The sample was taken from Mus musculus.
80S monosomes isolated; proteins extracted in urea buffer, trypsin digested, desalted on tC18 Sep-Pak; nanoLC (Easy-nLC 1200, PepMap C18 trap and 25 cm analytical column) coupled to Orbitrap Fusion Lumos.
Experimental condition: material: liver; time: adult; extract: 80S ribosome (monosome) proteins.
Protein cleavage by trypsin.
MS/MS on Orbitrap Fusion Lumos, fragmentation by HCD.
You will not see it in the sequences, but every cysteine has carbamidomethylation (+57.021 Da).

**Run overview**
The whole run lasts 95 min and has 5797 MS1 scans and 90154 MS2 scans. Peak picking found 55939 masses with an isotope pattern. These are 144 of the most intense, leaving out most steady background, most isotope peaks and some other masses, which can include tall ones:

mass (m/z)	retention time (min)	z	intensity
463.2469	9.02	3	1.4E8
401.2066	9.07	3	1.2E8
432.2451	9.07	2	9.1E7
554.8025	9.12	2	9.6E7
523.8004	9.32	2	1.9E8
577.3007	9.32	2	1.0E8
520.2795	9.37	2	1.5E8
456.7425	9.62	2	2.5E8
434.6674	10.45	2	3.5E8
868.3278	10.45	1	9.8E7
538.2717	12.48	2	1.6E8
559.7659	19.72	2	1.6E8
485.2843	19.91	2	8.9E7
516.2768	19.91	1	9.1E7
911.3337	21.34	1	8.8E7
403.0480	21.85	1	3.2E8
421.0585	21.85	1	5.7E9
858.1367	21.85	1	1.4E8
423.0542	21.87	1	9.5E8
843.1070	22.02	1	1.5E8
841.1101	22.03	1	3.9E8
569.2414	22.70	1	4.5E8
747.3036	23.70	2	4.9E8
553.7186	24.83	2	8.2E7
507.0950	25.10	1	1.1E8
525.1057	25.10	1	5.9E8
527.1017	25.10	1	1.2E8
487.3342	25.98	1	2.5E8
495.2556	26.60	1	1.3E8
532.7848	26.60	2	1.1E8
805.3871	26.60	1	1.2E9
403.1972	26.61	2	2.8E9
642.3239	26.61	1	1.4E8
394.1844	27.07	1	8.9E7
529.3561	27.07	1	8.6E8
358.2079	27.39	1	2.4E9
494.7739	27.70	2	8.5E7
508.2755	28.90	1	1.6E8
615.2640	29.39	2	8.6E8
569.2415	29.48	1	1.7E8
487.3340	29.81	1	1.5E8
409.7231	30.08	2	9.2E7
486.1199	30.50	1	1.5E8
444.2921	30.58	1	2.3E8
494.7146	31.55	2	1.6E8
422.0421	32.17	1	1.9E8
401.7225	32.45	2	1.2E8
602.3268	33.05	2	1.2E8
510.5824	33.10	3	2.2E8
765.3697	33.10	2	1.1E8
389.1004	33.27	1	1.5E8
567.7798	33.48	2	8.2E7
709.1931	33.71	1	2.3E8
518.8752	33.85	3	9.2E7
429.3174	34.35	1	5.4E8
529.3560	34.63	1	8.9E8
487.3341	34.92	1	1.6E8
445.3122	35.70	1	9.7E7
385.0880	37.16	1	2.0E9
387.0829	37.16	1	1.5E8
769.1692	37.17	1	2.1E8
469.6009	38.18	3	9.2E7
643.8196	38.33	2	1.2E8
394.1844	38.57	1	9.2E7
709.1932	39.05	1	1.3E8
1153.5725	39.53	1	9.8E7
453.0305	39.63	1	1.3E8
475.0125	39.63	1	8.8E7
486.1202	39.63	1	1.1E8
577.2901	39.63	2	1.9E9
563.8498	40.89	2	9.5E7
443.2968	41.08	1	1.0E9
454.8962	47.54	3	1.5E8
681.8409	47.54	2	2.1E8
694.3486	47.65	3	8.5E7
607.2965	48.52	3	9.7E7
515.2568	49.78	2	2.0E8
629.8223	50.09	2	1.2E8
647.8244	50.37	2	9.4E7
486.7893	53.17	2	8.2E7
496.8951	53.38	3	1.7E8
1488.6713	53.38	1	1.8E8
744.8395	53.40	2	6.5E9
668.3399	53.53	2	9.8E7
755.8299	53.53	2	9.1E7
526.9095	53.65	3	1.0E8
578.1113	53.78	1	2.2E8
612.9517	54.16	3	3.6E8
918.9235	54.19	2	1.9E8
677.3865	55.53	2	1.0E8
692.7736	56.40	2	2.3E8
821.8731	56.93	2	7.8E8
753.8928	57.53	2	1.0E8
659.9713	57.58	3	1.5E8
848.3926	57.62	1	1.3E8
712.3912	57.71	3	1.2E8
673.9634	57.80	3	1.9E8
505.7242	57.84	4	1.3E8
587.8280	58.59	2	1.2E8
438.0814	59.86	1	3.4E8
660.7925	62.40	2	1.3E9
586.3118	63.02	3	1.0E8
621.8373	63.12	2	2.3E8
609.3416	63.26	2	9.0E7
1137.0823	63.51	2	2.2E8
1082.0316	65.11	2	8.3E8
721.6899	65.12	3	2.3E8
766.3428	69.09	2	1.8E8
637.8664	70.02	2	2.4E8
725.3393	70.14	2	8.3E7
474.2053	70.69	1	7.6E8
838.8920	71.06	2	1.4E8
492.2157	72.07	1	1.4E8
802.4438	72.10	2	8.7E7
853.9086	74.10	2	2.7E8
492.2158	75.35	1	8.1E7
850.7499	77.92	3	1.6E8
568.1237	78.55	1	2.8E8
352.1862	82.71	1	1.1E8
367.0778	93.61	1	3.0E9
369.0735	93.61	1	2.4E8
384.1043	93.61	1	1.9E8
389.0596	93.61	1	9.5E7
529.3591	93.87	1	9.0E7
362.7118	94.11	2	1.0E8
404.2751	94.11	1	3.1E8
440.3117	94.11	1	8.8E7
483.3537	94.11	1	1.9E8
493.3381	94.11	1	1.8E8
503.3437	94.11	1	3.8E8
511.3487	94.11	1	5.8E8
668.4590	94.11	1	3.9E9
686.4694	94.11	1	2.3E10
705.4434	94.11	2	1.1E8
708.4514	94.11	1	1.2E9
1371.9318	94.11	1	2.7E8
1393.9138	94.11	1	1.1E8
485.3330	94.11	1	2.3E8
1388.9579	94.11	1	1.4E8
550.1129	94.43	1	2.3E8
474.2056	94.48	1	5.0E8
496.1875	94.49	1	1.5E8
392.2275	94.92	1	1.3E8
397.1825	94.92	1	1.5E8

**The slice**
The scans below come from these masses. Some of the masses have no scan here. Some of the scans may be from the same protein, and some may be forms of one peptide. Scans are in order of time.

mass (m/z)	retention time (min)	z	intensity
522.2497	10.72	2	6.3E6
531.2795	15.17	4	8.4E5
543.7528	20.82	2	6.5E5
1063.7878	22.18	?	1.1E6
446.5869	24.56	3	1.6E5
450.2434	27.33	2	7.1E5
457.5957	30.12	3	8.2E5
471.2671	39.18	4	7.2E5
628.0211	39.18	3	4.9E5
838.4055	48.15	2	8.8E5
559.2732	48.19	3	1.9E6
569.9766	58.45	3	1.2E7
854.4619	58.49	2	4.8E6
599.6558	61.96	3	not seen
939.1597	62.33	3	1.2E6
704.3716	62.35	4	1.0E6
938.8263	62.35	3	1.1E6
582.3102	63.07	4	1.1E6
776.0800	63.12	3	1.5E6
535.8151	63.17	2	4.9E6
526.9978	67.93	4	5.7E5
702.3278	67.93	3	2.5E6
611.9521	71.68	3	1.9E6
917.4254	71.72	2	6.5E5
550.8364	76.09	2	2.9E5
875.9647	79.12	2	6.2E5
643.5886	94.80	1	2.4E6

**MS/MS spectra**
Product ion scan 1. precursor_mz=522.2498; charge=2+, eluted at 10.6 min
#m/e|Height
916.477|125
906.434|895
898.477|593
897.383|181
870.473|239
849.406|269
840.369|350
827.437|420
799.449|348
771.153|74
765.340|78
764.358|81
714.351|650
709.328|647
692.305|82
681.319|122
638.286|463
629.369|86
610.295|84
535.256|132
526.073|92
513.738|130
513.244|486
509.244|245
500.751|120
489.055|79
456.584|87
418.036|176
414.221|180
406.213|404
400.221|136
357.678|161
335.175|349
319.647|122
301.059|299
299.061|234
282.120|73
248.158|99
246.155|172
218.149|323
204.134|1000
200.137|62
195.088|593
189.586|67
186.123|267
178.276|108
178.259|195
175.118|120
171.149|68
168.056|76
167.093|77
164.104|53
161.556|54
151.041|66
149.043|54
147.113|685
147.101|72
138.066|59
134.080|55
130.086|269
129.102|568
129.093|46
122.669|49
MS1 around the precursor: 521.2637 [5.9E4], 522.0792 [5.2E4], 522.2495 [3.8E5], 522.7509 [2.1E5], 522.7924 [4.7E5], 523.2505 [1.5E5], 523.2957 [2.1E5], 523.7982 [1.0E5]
Potential peptides:
#1 HGSNLEAMGK: 0.99
From: Acetyl-CoA acetyltransferase, cytosolic (Acat2, Q8CAY6)
Identified fragments: 147.113: y1; 204.134: y2; 335.175: y3; 406.213: y4; 535.256: y5; 849.406: y8; 906.434: y9; 195.088: b2; 282.120: b3; 509.244: b5; 638.286: b6; 319.647: b6++; 709.328: b7; 840.369: b8; 897.383: b9; 129.102: y1-H2O; 130.086: y1-NH3; 186.123: y2-H2O; 692.305: b7-NH3; 167.093: a2; 610.295: a6; 513.244: parent-H2O++; 513.738: parent-NH3++

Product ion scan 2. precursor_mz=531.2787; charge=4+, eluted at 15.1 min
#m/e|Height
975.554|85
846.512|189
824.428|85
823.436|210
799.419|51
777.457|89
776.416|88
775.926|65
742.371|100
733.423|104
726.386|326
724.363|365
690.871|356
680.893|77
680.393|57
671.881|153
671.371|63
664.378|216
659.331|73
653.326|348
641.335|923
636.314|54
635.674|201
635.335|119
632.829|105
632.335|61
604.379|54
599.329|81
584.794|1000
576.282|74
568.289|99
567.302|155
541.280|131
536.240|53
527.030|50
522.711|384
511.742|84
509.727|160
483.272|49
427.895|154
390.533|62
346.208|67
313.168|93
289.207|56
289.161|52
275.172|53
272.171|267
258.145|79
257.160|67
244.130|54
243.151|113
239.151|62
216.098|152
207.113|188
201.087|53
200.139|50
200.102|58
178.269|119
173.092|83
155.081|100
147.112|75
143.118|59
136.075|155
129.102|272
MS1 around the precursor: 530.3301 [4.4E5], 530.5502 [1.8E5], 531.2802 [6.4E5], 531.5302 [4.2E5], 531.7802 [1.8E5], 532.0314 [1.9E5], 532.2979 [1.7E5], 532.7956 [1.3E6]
Potential peptides:
#1 EAQDKVAVLSQNRAEHAQK: 0.99
From: Acetyl-CoA acetyltransferase, cytosolic (Acat2, Q8CAY6)
Identified fragments: 147.112: y1; 275.172: y2; 346.208: y3; 483.272: y4; 541.280: y9++; 584.794: y10++; 641.335: y11++; 427.895: y11+++; 690.871: y12++; 726.386: y13++; 775.926: y14++; 201.087: b2; 742.371: b7; 659.331: b18+++; 129.102: y1-H2O; 257.160: y2-H2O; 258.145: y2-NH3; 576.282: y10-NH3++; 632.335: y11-H2O++; 632.829: y11-NH3++; 653.326: b6-H2O; 724.363: b7-H2O; 823.436: b8-H2O; 173.092: a2; 527.030: parent-NH3++++; 200.102: internal AQ; 216.098: internal SQ; 244.130: internal DK

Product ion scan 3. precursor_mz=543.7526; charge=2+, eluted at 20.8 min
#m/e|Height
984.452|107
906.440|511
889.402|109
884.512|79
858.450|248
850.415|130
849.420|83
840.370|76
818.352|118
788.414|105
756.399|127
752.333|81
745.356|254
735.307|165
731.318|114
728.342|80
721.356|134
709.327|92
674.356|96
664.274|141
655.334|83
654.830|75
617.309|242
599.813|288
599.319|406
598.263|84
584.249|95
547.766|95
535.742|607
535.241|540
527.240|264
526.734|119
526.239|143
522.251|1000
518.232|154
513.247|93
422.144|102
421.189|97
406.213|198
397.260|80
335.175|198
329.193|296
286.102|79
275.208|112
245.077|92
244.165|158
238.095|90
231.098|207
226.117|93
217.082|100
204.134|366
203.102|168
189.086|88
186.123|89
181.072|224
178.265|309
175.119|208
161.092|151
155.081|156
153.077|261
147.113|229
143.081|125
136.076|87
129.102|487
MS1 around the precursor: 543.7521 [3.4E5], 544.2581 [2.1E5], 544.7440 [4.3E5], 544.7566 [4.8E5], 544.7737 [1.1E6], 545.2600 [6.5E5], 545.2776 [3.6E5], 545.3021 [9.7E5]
Against scan 1, the neutral mass is about 43.01 Da heavier. Shared peaks include scan 1's y1, y2, y3, y4, y8 and y9. Shifted by that mass: scan 1's b2 to 238.095, b7 to 752.333.
Potential peptides:
#1 (carb)-HGSNLEAMGK: 0.90
From: Acetyl-CoA acetyltransferase, cytosolic (Acat2, Q8CAY6)
Identified fragments: 147.113: y1; 204.134: y2; 335.175: y3; 406.213: y4; 849.420: y8; 906.440: y9; 181.072: b1; 238.095: b2; 752.333: b7; 129.102: y1-H2O; 186.123: y2-H2O; 518.232: y5-NH3; 745.356: y7-NH3; 889.402: y9-NH3; 422.144: b4-NH3; 664.274: b6-NH3; 735.307: b7-NH3; 153.077: a1; 535.241: parent-NH3++; 535.742: parent-NH3++ 13C

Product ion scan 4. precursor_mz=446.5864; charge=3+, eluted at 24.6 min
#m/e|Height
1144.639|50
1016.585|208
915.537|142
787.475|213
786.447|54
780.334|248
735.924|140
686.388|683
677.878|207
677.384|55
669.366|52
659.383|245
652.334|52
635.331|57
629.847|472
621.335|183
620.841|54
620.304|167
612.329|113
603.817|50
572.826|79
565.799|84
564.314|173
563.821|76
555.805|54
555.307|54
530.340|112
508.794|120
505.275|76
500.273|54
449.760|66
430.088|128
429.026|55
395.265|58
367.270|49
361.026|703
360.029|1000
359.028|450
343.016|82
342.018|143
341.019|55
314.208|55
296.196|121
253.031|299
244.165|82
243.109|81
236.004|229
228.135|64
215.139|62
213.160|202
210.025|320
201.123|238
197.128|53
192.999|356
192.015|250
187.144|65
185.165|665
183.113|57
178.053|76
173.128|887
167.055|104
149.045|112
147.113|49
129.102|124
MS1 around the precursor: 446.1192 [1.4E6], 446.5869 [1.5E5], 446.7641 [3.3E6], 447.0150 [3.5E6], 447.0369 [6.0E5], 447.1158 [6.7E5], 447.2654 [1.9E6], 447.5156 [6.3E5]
Potential peptides:
#1 ARGHQLEELRK as its M+1 isotope: 0.40
From: Spectrin beta, non-erythrocytic 5 (Sptbn5, A0A571BF02), if the peptide is right
Identified fragments: 147.113: y1; 787.475: y6; 915.537: y7; 555.307: y9++; 129.102: y1-H2O; 449.760: y7-NH3++; 555.805: y9++ 13C

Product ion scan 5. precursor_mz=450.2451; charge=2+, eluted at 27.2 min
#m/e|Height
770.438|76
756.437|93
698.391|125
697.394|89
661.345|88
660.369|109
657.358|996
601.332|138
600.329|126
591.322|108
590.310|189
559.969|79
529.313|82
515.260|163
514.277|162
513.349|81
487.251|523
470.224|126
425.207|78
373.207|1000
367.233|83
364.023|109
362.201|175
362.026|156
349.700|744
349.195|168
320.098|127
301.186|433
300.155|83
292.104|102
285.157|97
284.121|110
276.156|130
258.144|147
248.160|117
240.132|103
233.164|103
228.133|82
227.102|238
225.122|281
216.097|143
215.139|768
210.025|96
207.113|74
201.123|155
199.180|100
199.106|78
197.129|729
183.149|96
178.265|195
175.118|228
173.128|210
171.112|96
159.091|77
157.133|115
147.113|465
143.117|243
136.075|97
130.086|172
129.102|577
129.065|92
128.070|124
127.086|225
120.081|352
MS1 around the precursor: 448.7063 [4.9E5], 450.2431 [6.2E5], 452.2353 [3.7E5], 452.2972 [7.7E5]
Potential peptides:
#1 ELGLNPEK: 0.99
From: Acetyl-CoA acetyltransferase, cytosolic (Acat2, Q8CAY6)
Identified fragments: 147.113: y1; 276.156: y2; 373.207: y3; 487.251: y4; 600.329: y5; 657.358: y6; 770.438: y7; 300.155: b3; 129.102: y1-H2O; 130.086: y1-NH3; 258.144: y2-H2O; 470.224: y4-NH3; 225.122: b2-H2O; 215.139: a2; 285.157: internal GLN

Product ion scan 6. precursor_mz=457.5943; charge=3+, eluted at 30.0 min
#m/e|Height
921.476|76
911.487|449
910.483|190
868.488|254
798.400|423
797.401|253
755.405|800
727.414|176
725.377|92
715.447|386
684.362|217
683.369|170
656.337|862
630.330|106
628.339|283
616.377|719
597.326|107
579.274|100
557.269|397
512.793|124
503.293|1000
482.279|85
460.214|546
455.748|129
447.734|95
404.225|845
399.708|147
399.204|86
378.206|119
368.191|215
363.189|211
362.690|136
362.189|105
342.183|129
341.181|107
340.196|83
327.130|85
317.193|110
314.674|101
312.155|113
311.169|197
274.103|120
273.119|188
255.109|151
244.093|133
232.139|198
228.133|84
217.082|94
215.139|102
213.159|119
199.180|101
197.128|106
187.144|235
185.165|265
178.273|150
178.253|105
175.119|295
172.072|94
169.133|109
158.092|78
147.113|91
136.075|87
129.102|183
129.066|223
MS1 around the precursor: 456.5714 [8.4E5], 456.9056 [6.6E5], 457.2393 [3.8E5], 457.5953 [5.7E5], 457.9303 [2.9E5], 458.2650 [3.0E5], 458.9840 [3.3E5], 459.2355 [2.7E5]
Potential peptides:
#1 TRSDPVVIVSAAR: 0.99
From: a variant or close relative of Acetyl-CoA acetyltransferase, cytosolic (Acat2, Q8CAY6)
Identified fragments: 175.119: y1; 317.193: y3; 404.225: y4; 503.293: y5; 616.377: y6; 715.447: y7; 460.214: b4; 557.269: b5; 656.337: b6; 755.405: b7; 378.206: b7++; 868.488: b8; 158.092: y1-NH3; 628.339: a6; 727.414: a7; 169.133: internal PV-CO; 185.165: internal VI-CO; 197.128: internal PV; 213.159: internal VI; 312.155: internal DPV

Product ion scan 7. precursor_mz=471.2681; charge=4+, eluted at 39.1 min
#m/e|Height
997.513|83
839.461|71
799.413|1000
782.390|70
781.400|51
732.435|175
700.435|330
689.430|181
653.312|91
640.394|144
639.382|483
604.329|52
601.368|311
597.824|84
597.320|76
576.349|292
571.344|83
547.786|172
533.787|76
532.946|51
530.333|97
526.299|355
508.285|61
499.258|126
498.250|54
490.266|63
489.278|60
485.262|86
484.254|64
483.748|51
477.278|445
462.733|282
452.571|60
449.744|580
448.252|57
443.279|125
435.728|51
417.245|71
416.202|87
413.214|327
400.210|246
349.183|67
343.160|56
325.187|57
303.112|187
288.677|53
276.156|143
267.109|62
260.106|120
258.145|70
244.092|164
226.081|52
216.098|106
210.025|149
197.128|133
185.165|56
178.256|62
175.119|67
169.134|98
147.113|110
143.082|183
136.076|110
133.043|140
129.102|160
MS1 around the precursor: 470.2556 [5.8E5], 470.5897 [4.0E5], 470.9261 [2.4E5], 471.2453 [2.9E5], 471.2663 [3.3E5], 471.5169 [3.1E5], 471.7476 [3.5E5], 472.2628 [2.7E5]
Potential peptides:
#1 AGHFDKEIVPVLVSSRK: 0.90
From: Acetyl-CoA acetyltransferase, cytosolic (Acat2, Q8CAY6)
Identified fragments: 147.113: y1; 477.278: y4; 576.349: y5; 288.677: y5++; 689.430: y6; 443.279: y8++; 997.513: b9; 499.258: b9++; 547.786: b10++; 597.320: b11++; 129.102: y1-H2O; 597.824: b11++ 13C

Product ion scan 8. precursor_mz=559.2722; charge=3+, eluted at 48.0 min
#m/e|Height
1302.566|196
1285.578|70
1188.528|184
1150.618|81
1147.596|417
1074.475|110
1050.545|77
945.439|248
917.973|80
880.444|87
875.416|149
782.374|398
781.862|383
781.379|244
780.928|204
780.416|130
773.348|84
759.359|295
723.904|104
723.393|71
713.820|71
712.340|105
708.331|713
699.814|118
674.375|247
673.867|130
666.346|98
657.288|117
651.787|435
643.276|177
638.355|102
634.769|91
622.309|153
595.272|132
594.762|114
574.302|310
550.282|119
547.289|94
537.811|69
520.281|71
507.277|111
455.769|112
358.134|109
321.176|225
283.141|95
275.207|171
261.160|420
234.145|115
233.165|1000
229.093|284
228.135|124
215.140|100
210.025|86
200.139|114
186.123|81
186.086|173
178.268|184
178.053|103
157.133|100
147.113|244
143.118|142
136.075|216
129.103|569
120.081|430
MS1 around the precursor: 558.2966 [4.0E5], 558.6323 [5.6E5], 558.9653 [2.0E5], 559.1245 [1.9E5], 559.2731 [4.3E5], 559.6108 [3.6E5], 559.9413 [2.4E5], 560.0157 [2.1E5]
Potential peptides:
#1 IFINNEWHDSVSSK: 0.99
From: Aldehyde dehydrogenase, cytosolic 1 (Aldh1a7, O35945)
Identified fragments: 147.113: y1; 234.145: y2; 321.176: y3; 507.277: y5; 622.309: y6; 759.359: y7; 945.439: y8; 1074.475: y9; 1188.528: y10; 594.762: y10++; 1302.566: y11; 651.787: y11++; 708.331: y12++; 781.862: y13++; 261.160: b2; 129.103: y1-H2O; 643.276: y11-NH3++; 699.814: y12-NH3++; 773.348: y13-NH3++; 233.165: a2; 200.139: internal IN-CO; 228.135: internal IN; 229.093: internal NN; 358.134: internal NNE; 120.081: Imm-F

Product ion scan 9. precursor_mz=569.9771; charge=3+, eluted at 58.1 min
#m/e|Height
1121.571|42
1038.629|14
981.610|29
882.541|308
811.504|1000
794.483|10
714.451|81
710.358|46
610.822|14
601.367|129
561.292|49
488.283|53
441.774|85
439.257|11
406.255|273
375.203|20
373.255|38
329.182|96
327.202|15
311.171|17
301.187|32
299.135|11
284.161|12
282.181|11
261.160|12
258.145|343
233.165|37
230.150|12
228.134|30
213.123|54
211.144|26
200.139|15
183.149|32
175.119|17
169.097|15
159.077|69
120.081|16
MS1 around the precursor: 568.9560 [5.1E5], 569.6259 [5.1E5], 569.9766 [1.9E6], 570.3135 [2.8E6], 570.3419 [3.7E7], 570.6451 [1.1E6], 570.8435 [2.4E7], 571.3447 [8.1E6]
Potential peptides:
#1 FINLVPSNLPHEATR: 0.90
From: Cytochrome P450 2E1 (Cyp2e1, Q05421)
Identified fragments: 175.119: y1; 710.358: y6; 1121.571: y10; 561.292: y10++; 610.822: y11++; 261.160: b2; 375.203: b3; 488.283: b4; 233.165: a2; 120.081: Imm-F
Likely also present: TGVAPIIDVVR, charge 2, m/z 570.34; its peaks: 159.077: b2; 258.145: b3; 329.182: b4; 373.255: y3; 601.367: y5; 714.451: y6; 811.504: y7; 882.541: y8; 981.610: y9; 1038.629: y10

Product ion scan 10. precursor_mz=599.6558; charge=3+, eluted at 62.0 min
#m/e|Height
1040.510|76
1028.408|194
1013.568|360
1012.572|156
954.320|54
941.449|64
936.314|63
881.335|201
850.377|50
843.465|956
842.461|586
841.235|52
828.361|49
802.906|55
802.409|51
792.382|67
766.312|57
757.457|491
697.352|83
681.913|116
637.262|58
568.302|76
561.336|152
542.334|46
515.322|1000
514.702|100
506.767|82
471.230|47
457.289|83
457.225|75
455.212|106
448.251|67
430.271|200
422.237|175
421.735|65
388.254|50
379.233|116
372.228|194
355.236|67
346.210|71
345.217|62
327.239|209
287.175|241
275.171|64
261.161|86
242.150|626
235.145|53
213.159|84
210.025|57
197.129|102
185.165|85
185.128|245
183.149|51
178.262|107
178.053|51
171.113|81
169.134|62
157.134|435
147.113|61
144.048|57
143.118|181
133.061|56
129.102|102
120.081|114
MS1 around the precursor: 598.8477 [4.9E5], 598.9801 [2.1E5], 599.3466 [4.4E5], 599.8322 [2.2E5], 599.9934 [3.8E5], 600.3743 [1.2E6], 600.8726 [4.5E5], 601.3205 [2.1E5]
Potential peptides:
#1 AGHFDK(carb)EIVPVLVSSR: 0.15
#2 (carb)-AGHFDKEIVPVLVSSR: 0.10
From: Acetyl-CoA acetyltransferase, cytosolic (Acat2, Q8CAY6), if the peptide is right
Identified fragments, assuming the first: 448.251: y4; 561.336: y5; 757.457: y7; 379.233: y7++; 828.361: b7; 941.449: b8; 471.230: b8++; 1040.510: b9; 120.081: Imm-F

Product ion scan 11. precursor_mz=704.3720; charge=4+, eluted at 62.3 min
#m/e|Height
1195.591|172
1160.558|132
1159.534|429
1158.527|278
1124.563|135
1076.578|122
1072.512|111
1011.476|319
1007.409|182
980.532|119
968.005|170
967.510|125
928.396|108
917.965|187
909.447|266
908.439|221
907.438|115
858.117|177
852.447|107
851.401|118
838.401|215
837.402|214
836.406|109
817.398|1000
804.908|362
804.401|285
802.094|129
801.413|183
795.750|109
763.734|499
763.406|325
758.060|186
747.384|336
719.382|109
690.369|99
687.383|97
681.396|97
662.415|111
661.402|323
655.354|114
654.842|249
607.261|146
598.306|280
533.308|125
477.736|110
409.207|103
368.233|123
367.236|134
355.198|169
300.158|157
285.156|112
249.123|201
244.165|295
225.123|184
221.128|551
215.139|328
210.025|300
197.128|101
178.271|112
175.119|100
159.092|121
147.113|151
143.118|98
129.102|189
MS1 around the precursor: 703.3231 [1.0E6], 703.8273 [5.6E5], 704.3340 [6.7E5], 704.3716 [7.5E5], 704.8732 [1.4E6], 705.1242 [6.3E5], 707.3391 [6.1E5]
Potential peptides:
#1 ELGLNPEKVNINGGAIALGHPLGASGCR: 0.99
From: a variant or close relative of Acetyl-CoA acetyltransferase, cytosolic (Acat2, Q8CAY6)
Identified fragments: 175.119: y1; 607.261: y6; 817.398: y8; 409.207: y8++; 477.736: y9++; 1011.476: y10; 1124.563: y11; 1195.591: y12; 598.306: y12++; 654.842: y13++; 690.369: y14++; 747.384: y16++; 804.401: y17++; 917.965: y19++; 967.510: y20++; 763.406: y23+++; 801.413: y24+++; 858.117: y26+++; 300.158: b3; 980.532: b9; 852.447: y18-NH3++; 909.447: y19-NH3++; 225.123: b2-H2O; 1076.578: b10-H2O; 215.139: a2; 285.156: internal GLN; 355.198: internal PEK; 681.396: internal PEKVNI; 763.734: y23+++ 13C; 804.908: y17++ 13C; 968.005: y20++ 13C

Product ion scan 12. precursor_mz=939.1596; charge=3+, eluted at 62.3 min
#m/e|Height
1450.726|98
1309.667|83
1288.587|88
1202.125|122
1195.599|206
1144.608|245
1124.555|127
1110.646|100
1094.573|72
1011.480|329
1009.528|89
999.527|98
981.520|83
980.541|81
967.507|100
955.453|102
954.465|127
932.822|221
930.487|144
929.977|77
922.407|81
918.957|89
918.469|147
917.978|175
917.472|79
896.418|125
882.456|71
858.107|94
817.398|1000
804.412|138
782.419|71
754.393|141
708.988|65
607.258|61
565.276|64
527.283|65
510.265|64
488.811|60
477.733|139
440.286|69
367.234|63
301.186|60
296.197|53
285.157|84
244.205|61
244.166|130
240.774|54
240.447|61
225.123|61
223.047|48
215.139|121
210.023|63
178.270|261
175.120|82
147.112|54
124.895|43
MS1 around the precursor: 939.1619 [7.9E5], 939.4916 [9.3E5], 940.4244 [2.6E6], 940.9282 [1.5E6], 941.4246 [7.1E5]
Potential peptides:
#1 ELGLNPEKVNINGGAIALGHPLGASGCR as its M+1 isotope: 0.85
From: a variant or close relative of Acetyl-CoA acetyltransferase, cytosolic (Acat2, Q8CAY6)
Identified fragments: 175.120: y1; 607.258: y6; 817.398: y8; 954.465: y9; 477.733: y9++; 1011.480: y10; 1124.555: y11; 1195.599: y12; 804.412: y17++; 917.978: y19++; 967.507: y20++; 1144.608: y23++; 527.283: b5; 980.541: b9; 1094.573: b10; 999.527: b20++; 225.123: b2-H2O; 510.265: b5-NH3; 215.139: a2; 932.822: parent-H2O+++; 285.157: internal GLN

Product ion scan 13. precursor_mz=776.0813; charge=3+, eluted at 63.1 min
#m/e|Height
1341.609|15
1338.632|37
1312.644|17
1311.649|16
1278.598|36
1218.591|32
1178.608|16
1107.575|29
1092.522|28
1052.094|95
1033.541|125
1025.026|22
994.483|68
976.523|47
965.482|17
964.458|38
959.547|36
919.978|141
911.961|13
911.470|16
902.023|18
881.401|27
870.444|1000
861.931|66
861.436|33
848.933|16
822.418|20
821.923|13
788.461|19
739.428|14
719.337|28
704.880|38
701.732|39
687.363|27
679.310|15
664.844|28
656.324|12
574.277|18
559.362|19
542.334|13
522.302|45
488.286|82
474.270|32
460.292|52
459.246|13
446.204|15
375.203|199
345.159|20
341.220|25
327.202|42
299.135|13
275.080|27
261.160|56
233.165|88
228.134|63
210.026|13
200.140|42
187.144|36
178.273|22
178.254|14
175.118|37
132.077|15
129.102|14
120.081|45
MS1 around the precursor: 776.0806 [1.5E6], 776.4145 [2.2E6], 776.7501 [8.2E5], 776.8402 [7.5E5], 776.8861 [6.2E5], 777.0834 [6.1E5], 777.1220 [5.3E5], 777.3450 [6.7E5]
Against scan 9, this peptide measures about 618.31 Da heavier. The peaks in common include that scan's b2, b3, b4 and y1. Shifted by that mass, divided by the ion's charge: that scan's y10++ to 870.444 (y15++ here), y11++ to 919.978 (y16++ here).
Potential peptides:
#1 FINLVPSNLPHEATRDTVFR: 0.90
From: Cytochrome P450 2E1 (Cyp2e1, Q05421)
Identified fragments: 175.118: y1; 522.302: y4; 664.844: y11++; 821.923: y14++; 870.444: y15++; 919.978: y16++; 976.523: y17++; 1033.541: y18++; 261.160: b2; 375.203: b3; 488.286: b4; 1311.649: y11-NH3; 656.324: y11-NH3++; 861.436: y15-H2O++; 861.931: y15-NH3++; 911.470: y16-NH3++; 1025.026: y18-NH3++; 233.165: a2; 460.292: a4; 200.140: internal IN-CO; 228.134: internal IN; 299.135: internal PSN; 327.202: internal NLV; 341.220: internal INL; 120.081: Imm-F; 822.418: y14++ 13C; 1312.644: y11-NH3 13C
Likely also present: TICAILENYQAEK, charge 2, m/z 776.89; its peaks: 446.204: b4; 881.401: y7; 994.483: y8; 1178.608: y10; 1338.632: y11

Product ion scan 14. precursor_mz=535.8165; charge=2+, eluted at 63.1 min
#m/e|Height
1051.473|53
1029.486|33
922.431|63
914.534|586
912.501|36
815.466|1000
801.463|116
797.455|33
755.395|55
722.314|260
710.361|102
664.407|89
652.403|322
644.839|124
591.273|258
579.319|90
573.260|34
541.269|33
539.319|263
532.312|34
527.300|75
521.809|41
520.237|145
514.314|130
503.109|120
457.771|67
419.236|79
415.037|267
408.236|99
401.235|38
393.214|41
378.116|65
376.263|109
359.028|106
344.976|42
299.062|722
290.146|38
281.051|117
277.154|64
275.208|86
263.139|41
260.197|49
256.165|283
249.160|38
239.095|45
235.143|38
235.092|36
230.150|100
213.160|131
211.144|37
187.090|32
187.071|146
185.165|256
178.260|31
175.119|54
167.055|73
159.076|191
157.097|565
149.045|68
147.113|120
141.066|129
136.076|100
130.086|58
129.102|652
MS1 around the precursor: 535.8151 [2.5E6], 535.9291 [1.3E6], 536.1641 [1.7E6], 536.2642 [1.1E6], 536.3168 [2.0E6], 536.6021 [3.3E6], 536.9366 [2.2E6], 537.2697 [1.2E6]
Potential peptides:
#1 (carb)-IVYLYTKK: 0.85
From: Large ribosomal subunit protein eL34 (Rpl34, Q9D1R9)
Identified fragments: 147.113: y1; 275.208: y2; 539.319: y4; 652.403: y5; 815.466: y6; 408.236: y6++; 914.534: y7; 457.771: y7++; 157.097: b1; 256.165: b2; 532.312: b4; 130.086: y1-NH3; 797.455: y6-H2O; 129.102: a1; 527.300: parent-NH3++; 230.150: internal TK; 235.143: internal VY-CO; 249.160: internal YL-CO; 263.139: internal VY; 277.154: internal YL; 393.214: internal YTK; 541.269: internal YLYT; 136.076: Imm-Y

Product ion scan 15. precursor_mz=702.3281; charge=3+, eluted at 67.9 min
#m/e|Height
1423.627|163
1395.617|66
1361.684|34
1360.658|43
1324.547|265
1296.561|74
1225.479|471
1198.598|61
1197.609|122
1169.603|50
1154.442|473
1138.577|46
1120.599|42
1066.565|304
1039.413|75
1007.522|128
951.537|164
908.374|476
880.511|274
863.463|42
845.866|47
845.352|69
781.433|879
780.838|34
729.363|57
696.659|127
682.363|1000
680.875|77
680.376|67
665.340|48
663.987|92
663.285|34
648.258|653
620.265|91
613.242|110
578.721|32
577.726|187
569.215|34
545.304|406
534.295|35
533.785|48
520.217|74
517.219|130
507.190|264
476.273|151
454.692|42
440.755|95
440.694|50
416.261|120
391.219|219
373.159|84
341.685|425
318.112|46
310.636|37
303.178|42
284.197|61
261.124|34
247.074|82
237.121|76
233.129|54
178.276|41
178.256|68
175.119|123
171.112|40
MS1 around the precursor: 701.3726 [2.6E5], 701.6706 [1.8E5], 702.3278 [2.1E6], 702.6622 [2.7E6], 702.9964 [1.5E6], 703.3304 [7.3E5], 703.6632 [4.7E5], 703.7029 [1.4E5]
Potential peptides:
#1 DRMNMPYMDAVVHEIQR: 0.99
From: Cytochrome P450 2E1 (Cyp2e1, Q05421)
Identified fragments: 175.119: y1; 303.178: y2; 416.261: y3; 545.304: y4; 682.363: y5; 341.685: y5++; 781.433: y6; 391.219: y6++; 440.755: y7++; 951.537: y8; 476.273: y8++; 1066.565: y9; 533.785: y9++; 1197.609: y10; 1360.658: y11; 729.363: y12++; 663.987: y16+++; 517.219: b4; 648.258: b5; 373.159: b6++; 908.374: b7; 454.692: b7++; 1039.413: b8; 1154.442: b9; 577.726: b9++; 1225.479: b10; 613.242: b10++; 1324.547: b11; 1423.627: b12; 780.838: b13++; 665.340: y5-NH3; 569.215: b9-NH3++; 620.265: a5; 1296.561: a11; 1395.617: a12; 696.659: parent-NH3+++; 233.129: internal PY-CO; 247.074: internal MD; 261.124: internal PY; 318.112: internal MDA; 507.190: internal PYMD
Likely also present: VALIGSPVDLTYR, charge 2, m/z 702.40; its peaks: 171.112: b2; 284.197: b3; 863.463: y7; 1007.522: y9; 1120.599: y10

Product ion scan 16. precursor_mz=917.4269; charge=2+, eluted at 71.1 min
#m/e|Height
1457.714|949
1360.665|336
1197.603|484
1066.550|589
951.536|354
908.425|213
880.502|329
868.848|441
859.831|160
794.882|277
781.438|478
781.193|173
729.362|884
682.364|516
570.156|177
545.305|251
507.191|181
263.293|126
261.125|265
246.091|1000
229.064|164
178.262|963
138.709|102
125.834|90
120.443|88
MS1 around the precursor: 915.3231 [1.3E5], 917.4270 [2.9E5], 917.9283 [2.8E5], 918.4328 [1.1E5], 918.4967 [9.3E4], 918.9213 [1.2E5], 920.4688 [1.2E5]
Relative to scan 15, the neutral mass is about 271.12 Da lighter. The peaks in common include scan 15's y4, y5, y6, y8, y9, y10, y11 and y12++. Moved by the same mass: scan 15's b4 to 246.091 (b2 here).
Potential peptides:
#1 MNMPYMDAVVHEIQR: 0.99
From: Cytochrome P450 2E1 (Cyp2e1, Q05421)
Identified fragments: 545.305: y4; 682.364: y5; 781.438: y6; 880.502: y7; 951.536: y8; 1066.550: y9; 1197.603: y10; 1360.665: y11; 1457.714: y12; 729.362: y12++; 794.882: y13++; 246.091: b2; 229.064: b2-NH3; 908.425: parent-H2O++; 261.125: internal PY; 507.191: internal PYMD

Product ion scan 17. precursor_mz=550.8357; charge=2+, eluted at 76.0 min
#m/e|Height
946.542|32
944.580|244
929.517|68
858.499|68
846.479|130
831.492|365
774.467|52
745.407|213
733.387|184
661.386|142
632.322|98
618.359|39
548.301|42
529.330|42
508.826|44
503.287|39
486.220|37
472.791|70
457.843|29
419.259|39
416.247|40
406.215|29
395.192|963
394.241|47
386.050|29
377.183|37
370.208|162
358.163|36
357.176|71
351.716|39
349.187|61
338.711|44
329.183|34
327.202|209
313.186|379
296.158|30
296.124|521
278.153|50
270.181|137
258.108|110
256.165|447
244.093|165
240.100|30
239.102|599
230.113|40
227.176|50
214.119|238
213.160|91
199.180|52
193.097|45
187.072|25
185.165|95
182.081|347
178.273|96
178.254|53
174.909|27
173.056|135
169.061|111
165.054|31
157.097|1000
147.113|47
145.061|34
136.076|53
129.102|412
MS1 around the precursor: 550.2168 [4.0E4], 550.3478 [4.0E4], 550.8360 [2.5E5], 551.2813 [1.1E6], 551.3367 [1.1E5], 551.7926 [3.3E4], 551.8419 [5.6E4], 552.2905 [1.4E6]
Potential peptides:
#1 (carb)-ILGLIESGKK: 0.80
From: Aldehyde dehydrogenase, cytosolic 1 (Aldh1a7, O35945), if the peptide is right
Identified fragments: 147.113: y1; 419.259: y4; 548.301: y5; 661.386: y6; 774.467: y7; 831.492: y8; 416.247: y8++; 944.580: y9; 472.791: y9++; 157.097: b1; 270.181: b2; 327.202: b3; 129.102: a1

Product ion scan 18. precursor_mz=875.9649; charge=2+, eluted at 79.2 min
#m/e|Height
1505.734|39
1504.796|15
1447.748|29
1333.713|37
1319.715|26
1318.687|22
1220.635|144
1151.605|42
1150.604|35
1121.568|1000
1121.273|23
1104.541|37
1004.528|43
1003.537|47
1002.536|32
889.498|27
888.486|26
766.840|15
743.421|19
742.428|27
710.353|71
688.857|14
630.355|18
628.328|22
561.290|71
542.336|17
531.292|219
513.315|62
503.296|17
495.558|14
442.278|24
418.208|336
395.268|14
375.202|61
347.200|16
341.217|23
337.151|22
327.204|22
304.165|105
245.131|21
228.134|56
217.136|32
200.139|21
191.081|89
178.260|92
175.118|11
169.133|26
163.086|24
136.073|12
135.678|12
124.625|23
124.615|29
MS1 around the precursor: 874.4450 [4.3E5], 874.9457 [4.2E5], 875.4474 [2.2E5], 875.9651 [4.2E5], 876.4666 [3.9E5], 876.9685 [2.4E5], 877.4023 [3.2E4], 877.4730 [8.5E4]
Relative to scan 9, this peptide measures about 43.01 Da heavier. Recurring here: scan 9's y1, y6, y10 and y10++. Shifted by that mass: scan 9's b2 to 304.165, b3 to 418.208, b4 to 531.292.
Potential peptides:
#1 (carb)-FINLVPSNLPHEATR: 0.90
From: Cytochrome P450 2E1 (Cyp2e1, Q05421)
Identified fragments: 175.118: y1; 347.200: y3; 710.353: y6; 1121.568: y10; 561.290: y10++; 1220.635: y11; 1333.713: y12; 1447.748: y13; 191.081: b1; 304.165: b2; 418.208: b3; 531.292: b4; 630.355: b5; 1104.541: y10-NH3; 163.086: a1; 503.296: a4; 200.139: internal IN-CO; 228.134: internal IN; 327.204: internal NLV; 341.217: internal INL

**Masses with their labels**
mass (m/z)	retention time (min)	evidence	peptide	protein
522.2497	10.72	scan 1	HGSNLEAMGK	Acat2
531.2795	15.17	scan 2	EAQDKVAVLSQNRAEHAQK	Acat2
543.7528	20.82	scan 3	(carb)-HGSNLEAMGK	Acat2
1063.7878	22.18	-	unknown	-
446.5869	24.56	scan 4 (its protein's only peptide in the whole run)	ARGHQLEELRK as its M+1 isotope (only a guess)	Sptbn5, if the peptide is right (rests on one peptide)
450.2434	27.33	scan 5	ELGLNPEK	Acat2
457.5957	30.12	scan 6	TRSDPVVIVSAAR	a variant or close relative of Acat2
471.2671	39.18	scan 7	AGHFDKEIVPVLVSSRK	Acat2
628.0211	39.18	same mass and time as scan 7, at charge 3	AGHFDKEIVPVLVSSRK	Acat2
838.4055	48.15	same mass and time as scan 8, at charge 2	IFINNEWHDSVSSK	Aldh1a7
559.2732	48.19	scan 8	IFINNEWHDSVSSK	Aldh1a7
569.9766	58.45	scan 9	FINLVPSNLPHEATR	Cyp2e1
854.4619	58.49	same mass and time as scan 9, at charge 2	FINLVPSNLPHEATR	Cyp2e1
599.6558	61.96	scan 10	AGHFDK(carb)EIVPVLVSSR (only a guess)	Acat2, if the peptide is right
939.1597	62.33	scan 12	ELGLNPEKVNINGGAIALGHPLGASGCR as its M+1 isotope	a variant or close relative of Acat2
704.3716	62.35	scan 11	ELGLNPEKVNINGGAIALGHPLGASGCR	a variant or close relative of Acat2
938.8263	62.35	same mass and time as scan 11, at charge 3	ELGLNPEKVNINGGAIALGHPLGASGCR	a variant or close relative of Acat2
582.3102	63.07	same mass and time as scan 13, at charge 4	FINLVPSNLPHEATRDTVFR	Cyp2e1
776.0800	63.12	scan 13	FINLVPSNLPHEATRDTVFR	Cyp2e1
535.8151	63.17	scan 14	(carb)-IVYLYTKK	Rpl34
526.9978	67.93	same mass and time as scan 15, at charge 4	DRMNMPYMDAVVHEIQR	Cyp2e1
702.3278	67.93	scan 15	DRMNMPYMDAVVHEIQR	Cyp2e1
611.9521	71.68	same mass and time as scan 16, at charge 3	MNMPYMDAVVHEIQR	Cyp2e1
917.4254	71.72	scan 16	MNMPYMDAVVHEIQR	Cyp2e1
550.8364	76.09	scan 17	(carb)-ILGLIESGKK (uncertain)	Aldh1a7, if the peptide is right
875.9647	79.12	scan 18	(carb)-FINLVPSNLPHEATR	Cyp2e1
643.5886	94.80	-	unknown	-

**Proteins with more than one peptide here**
- Scans 1, 2, 3, 5, 6, 7, 11 and 12: 6 peptides of Acetyl-CoA acetyltransferase, cytosolic (Acat2, Q8CAY6) or of its close relatives. Scan 10 may belong here too.
- Scans 9, 13, 15, 16 and 18: 4 peptides of Cytochrome P450 2E1 (Cyp2e1, Q05421). These scans cover residues 343-379 of its 493 residues.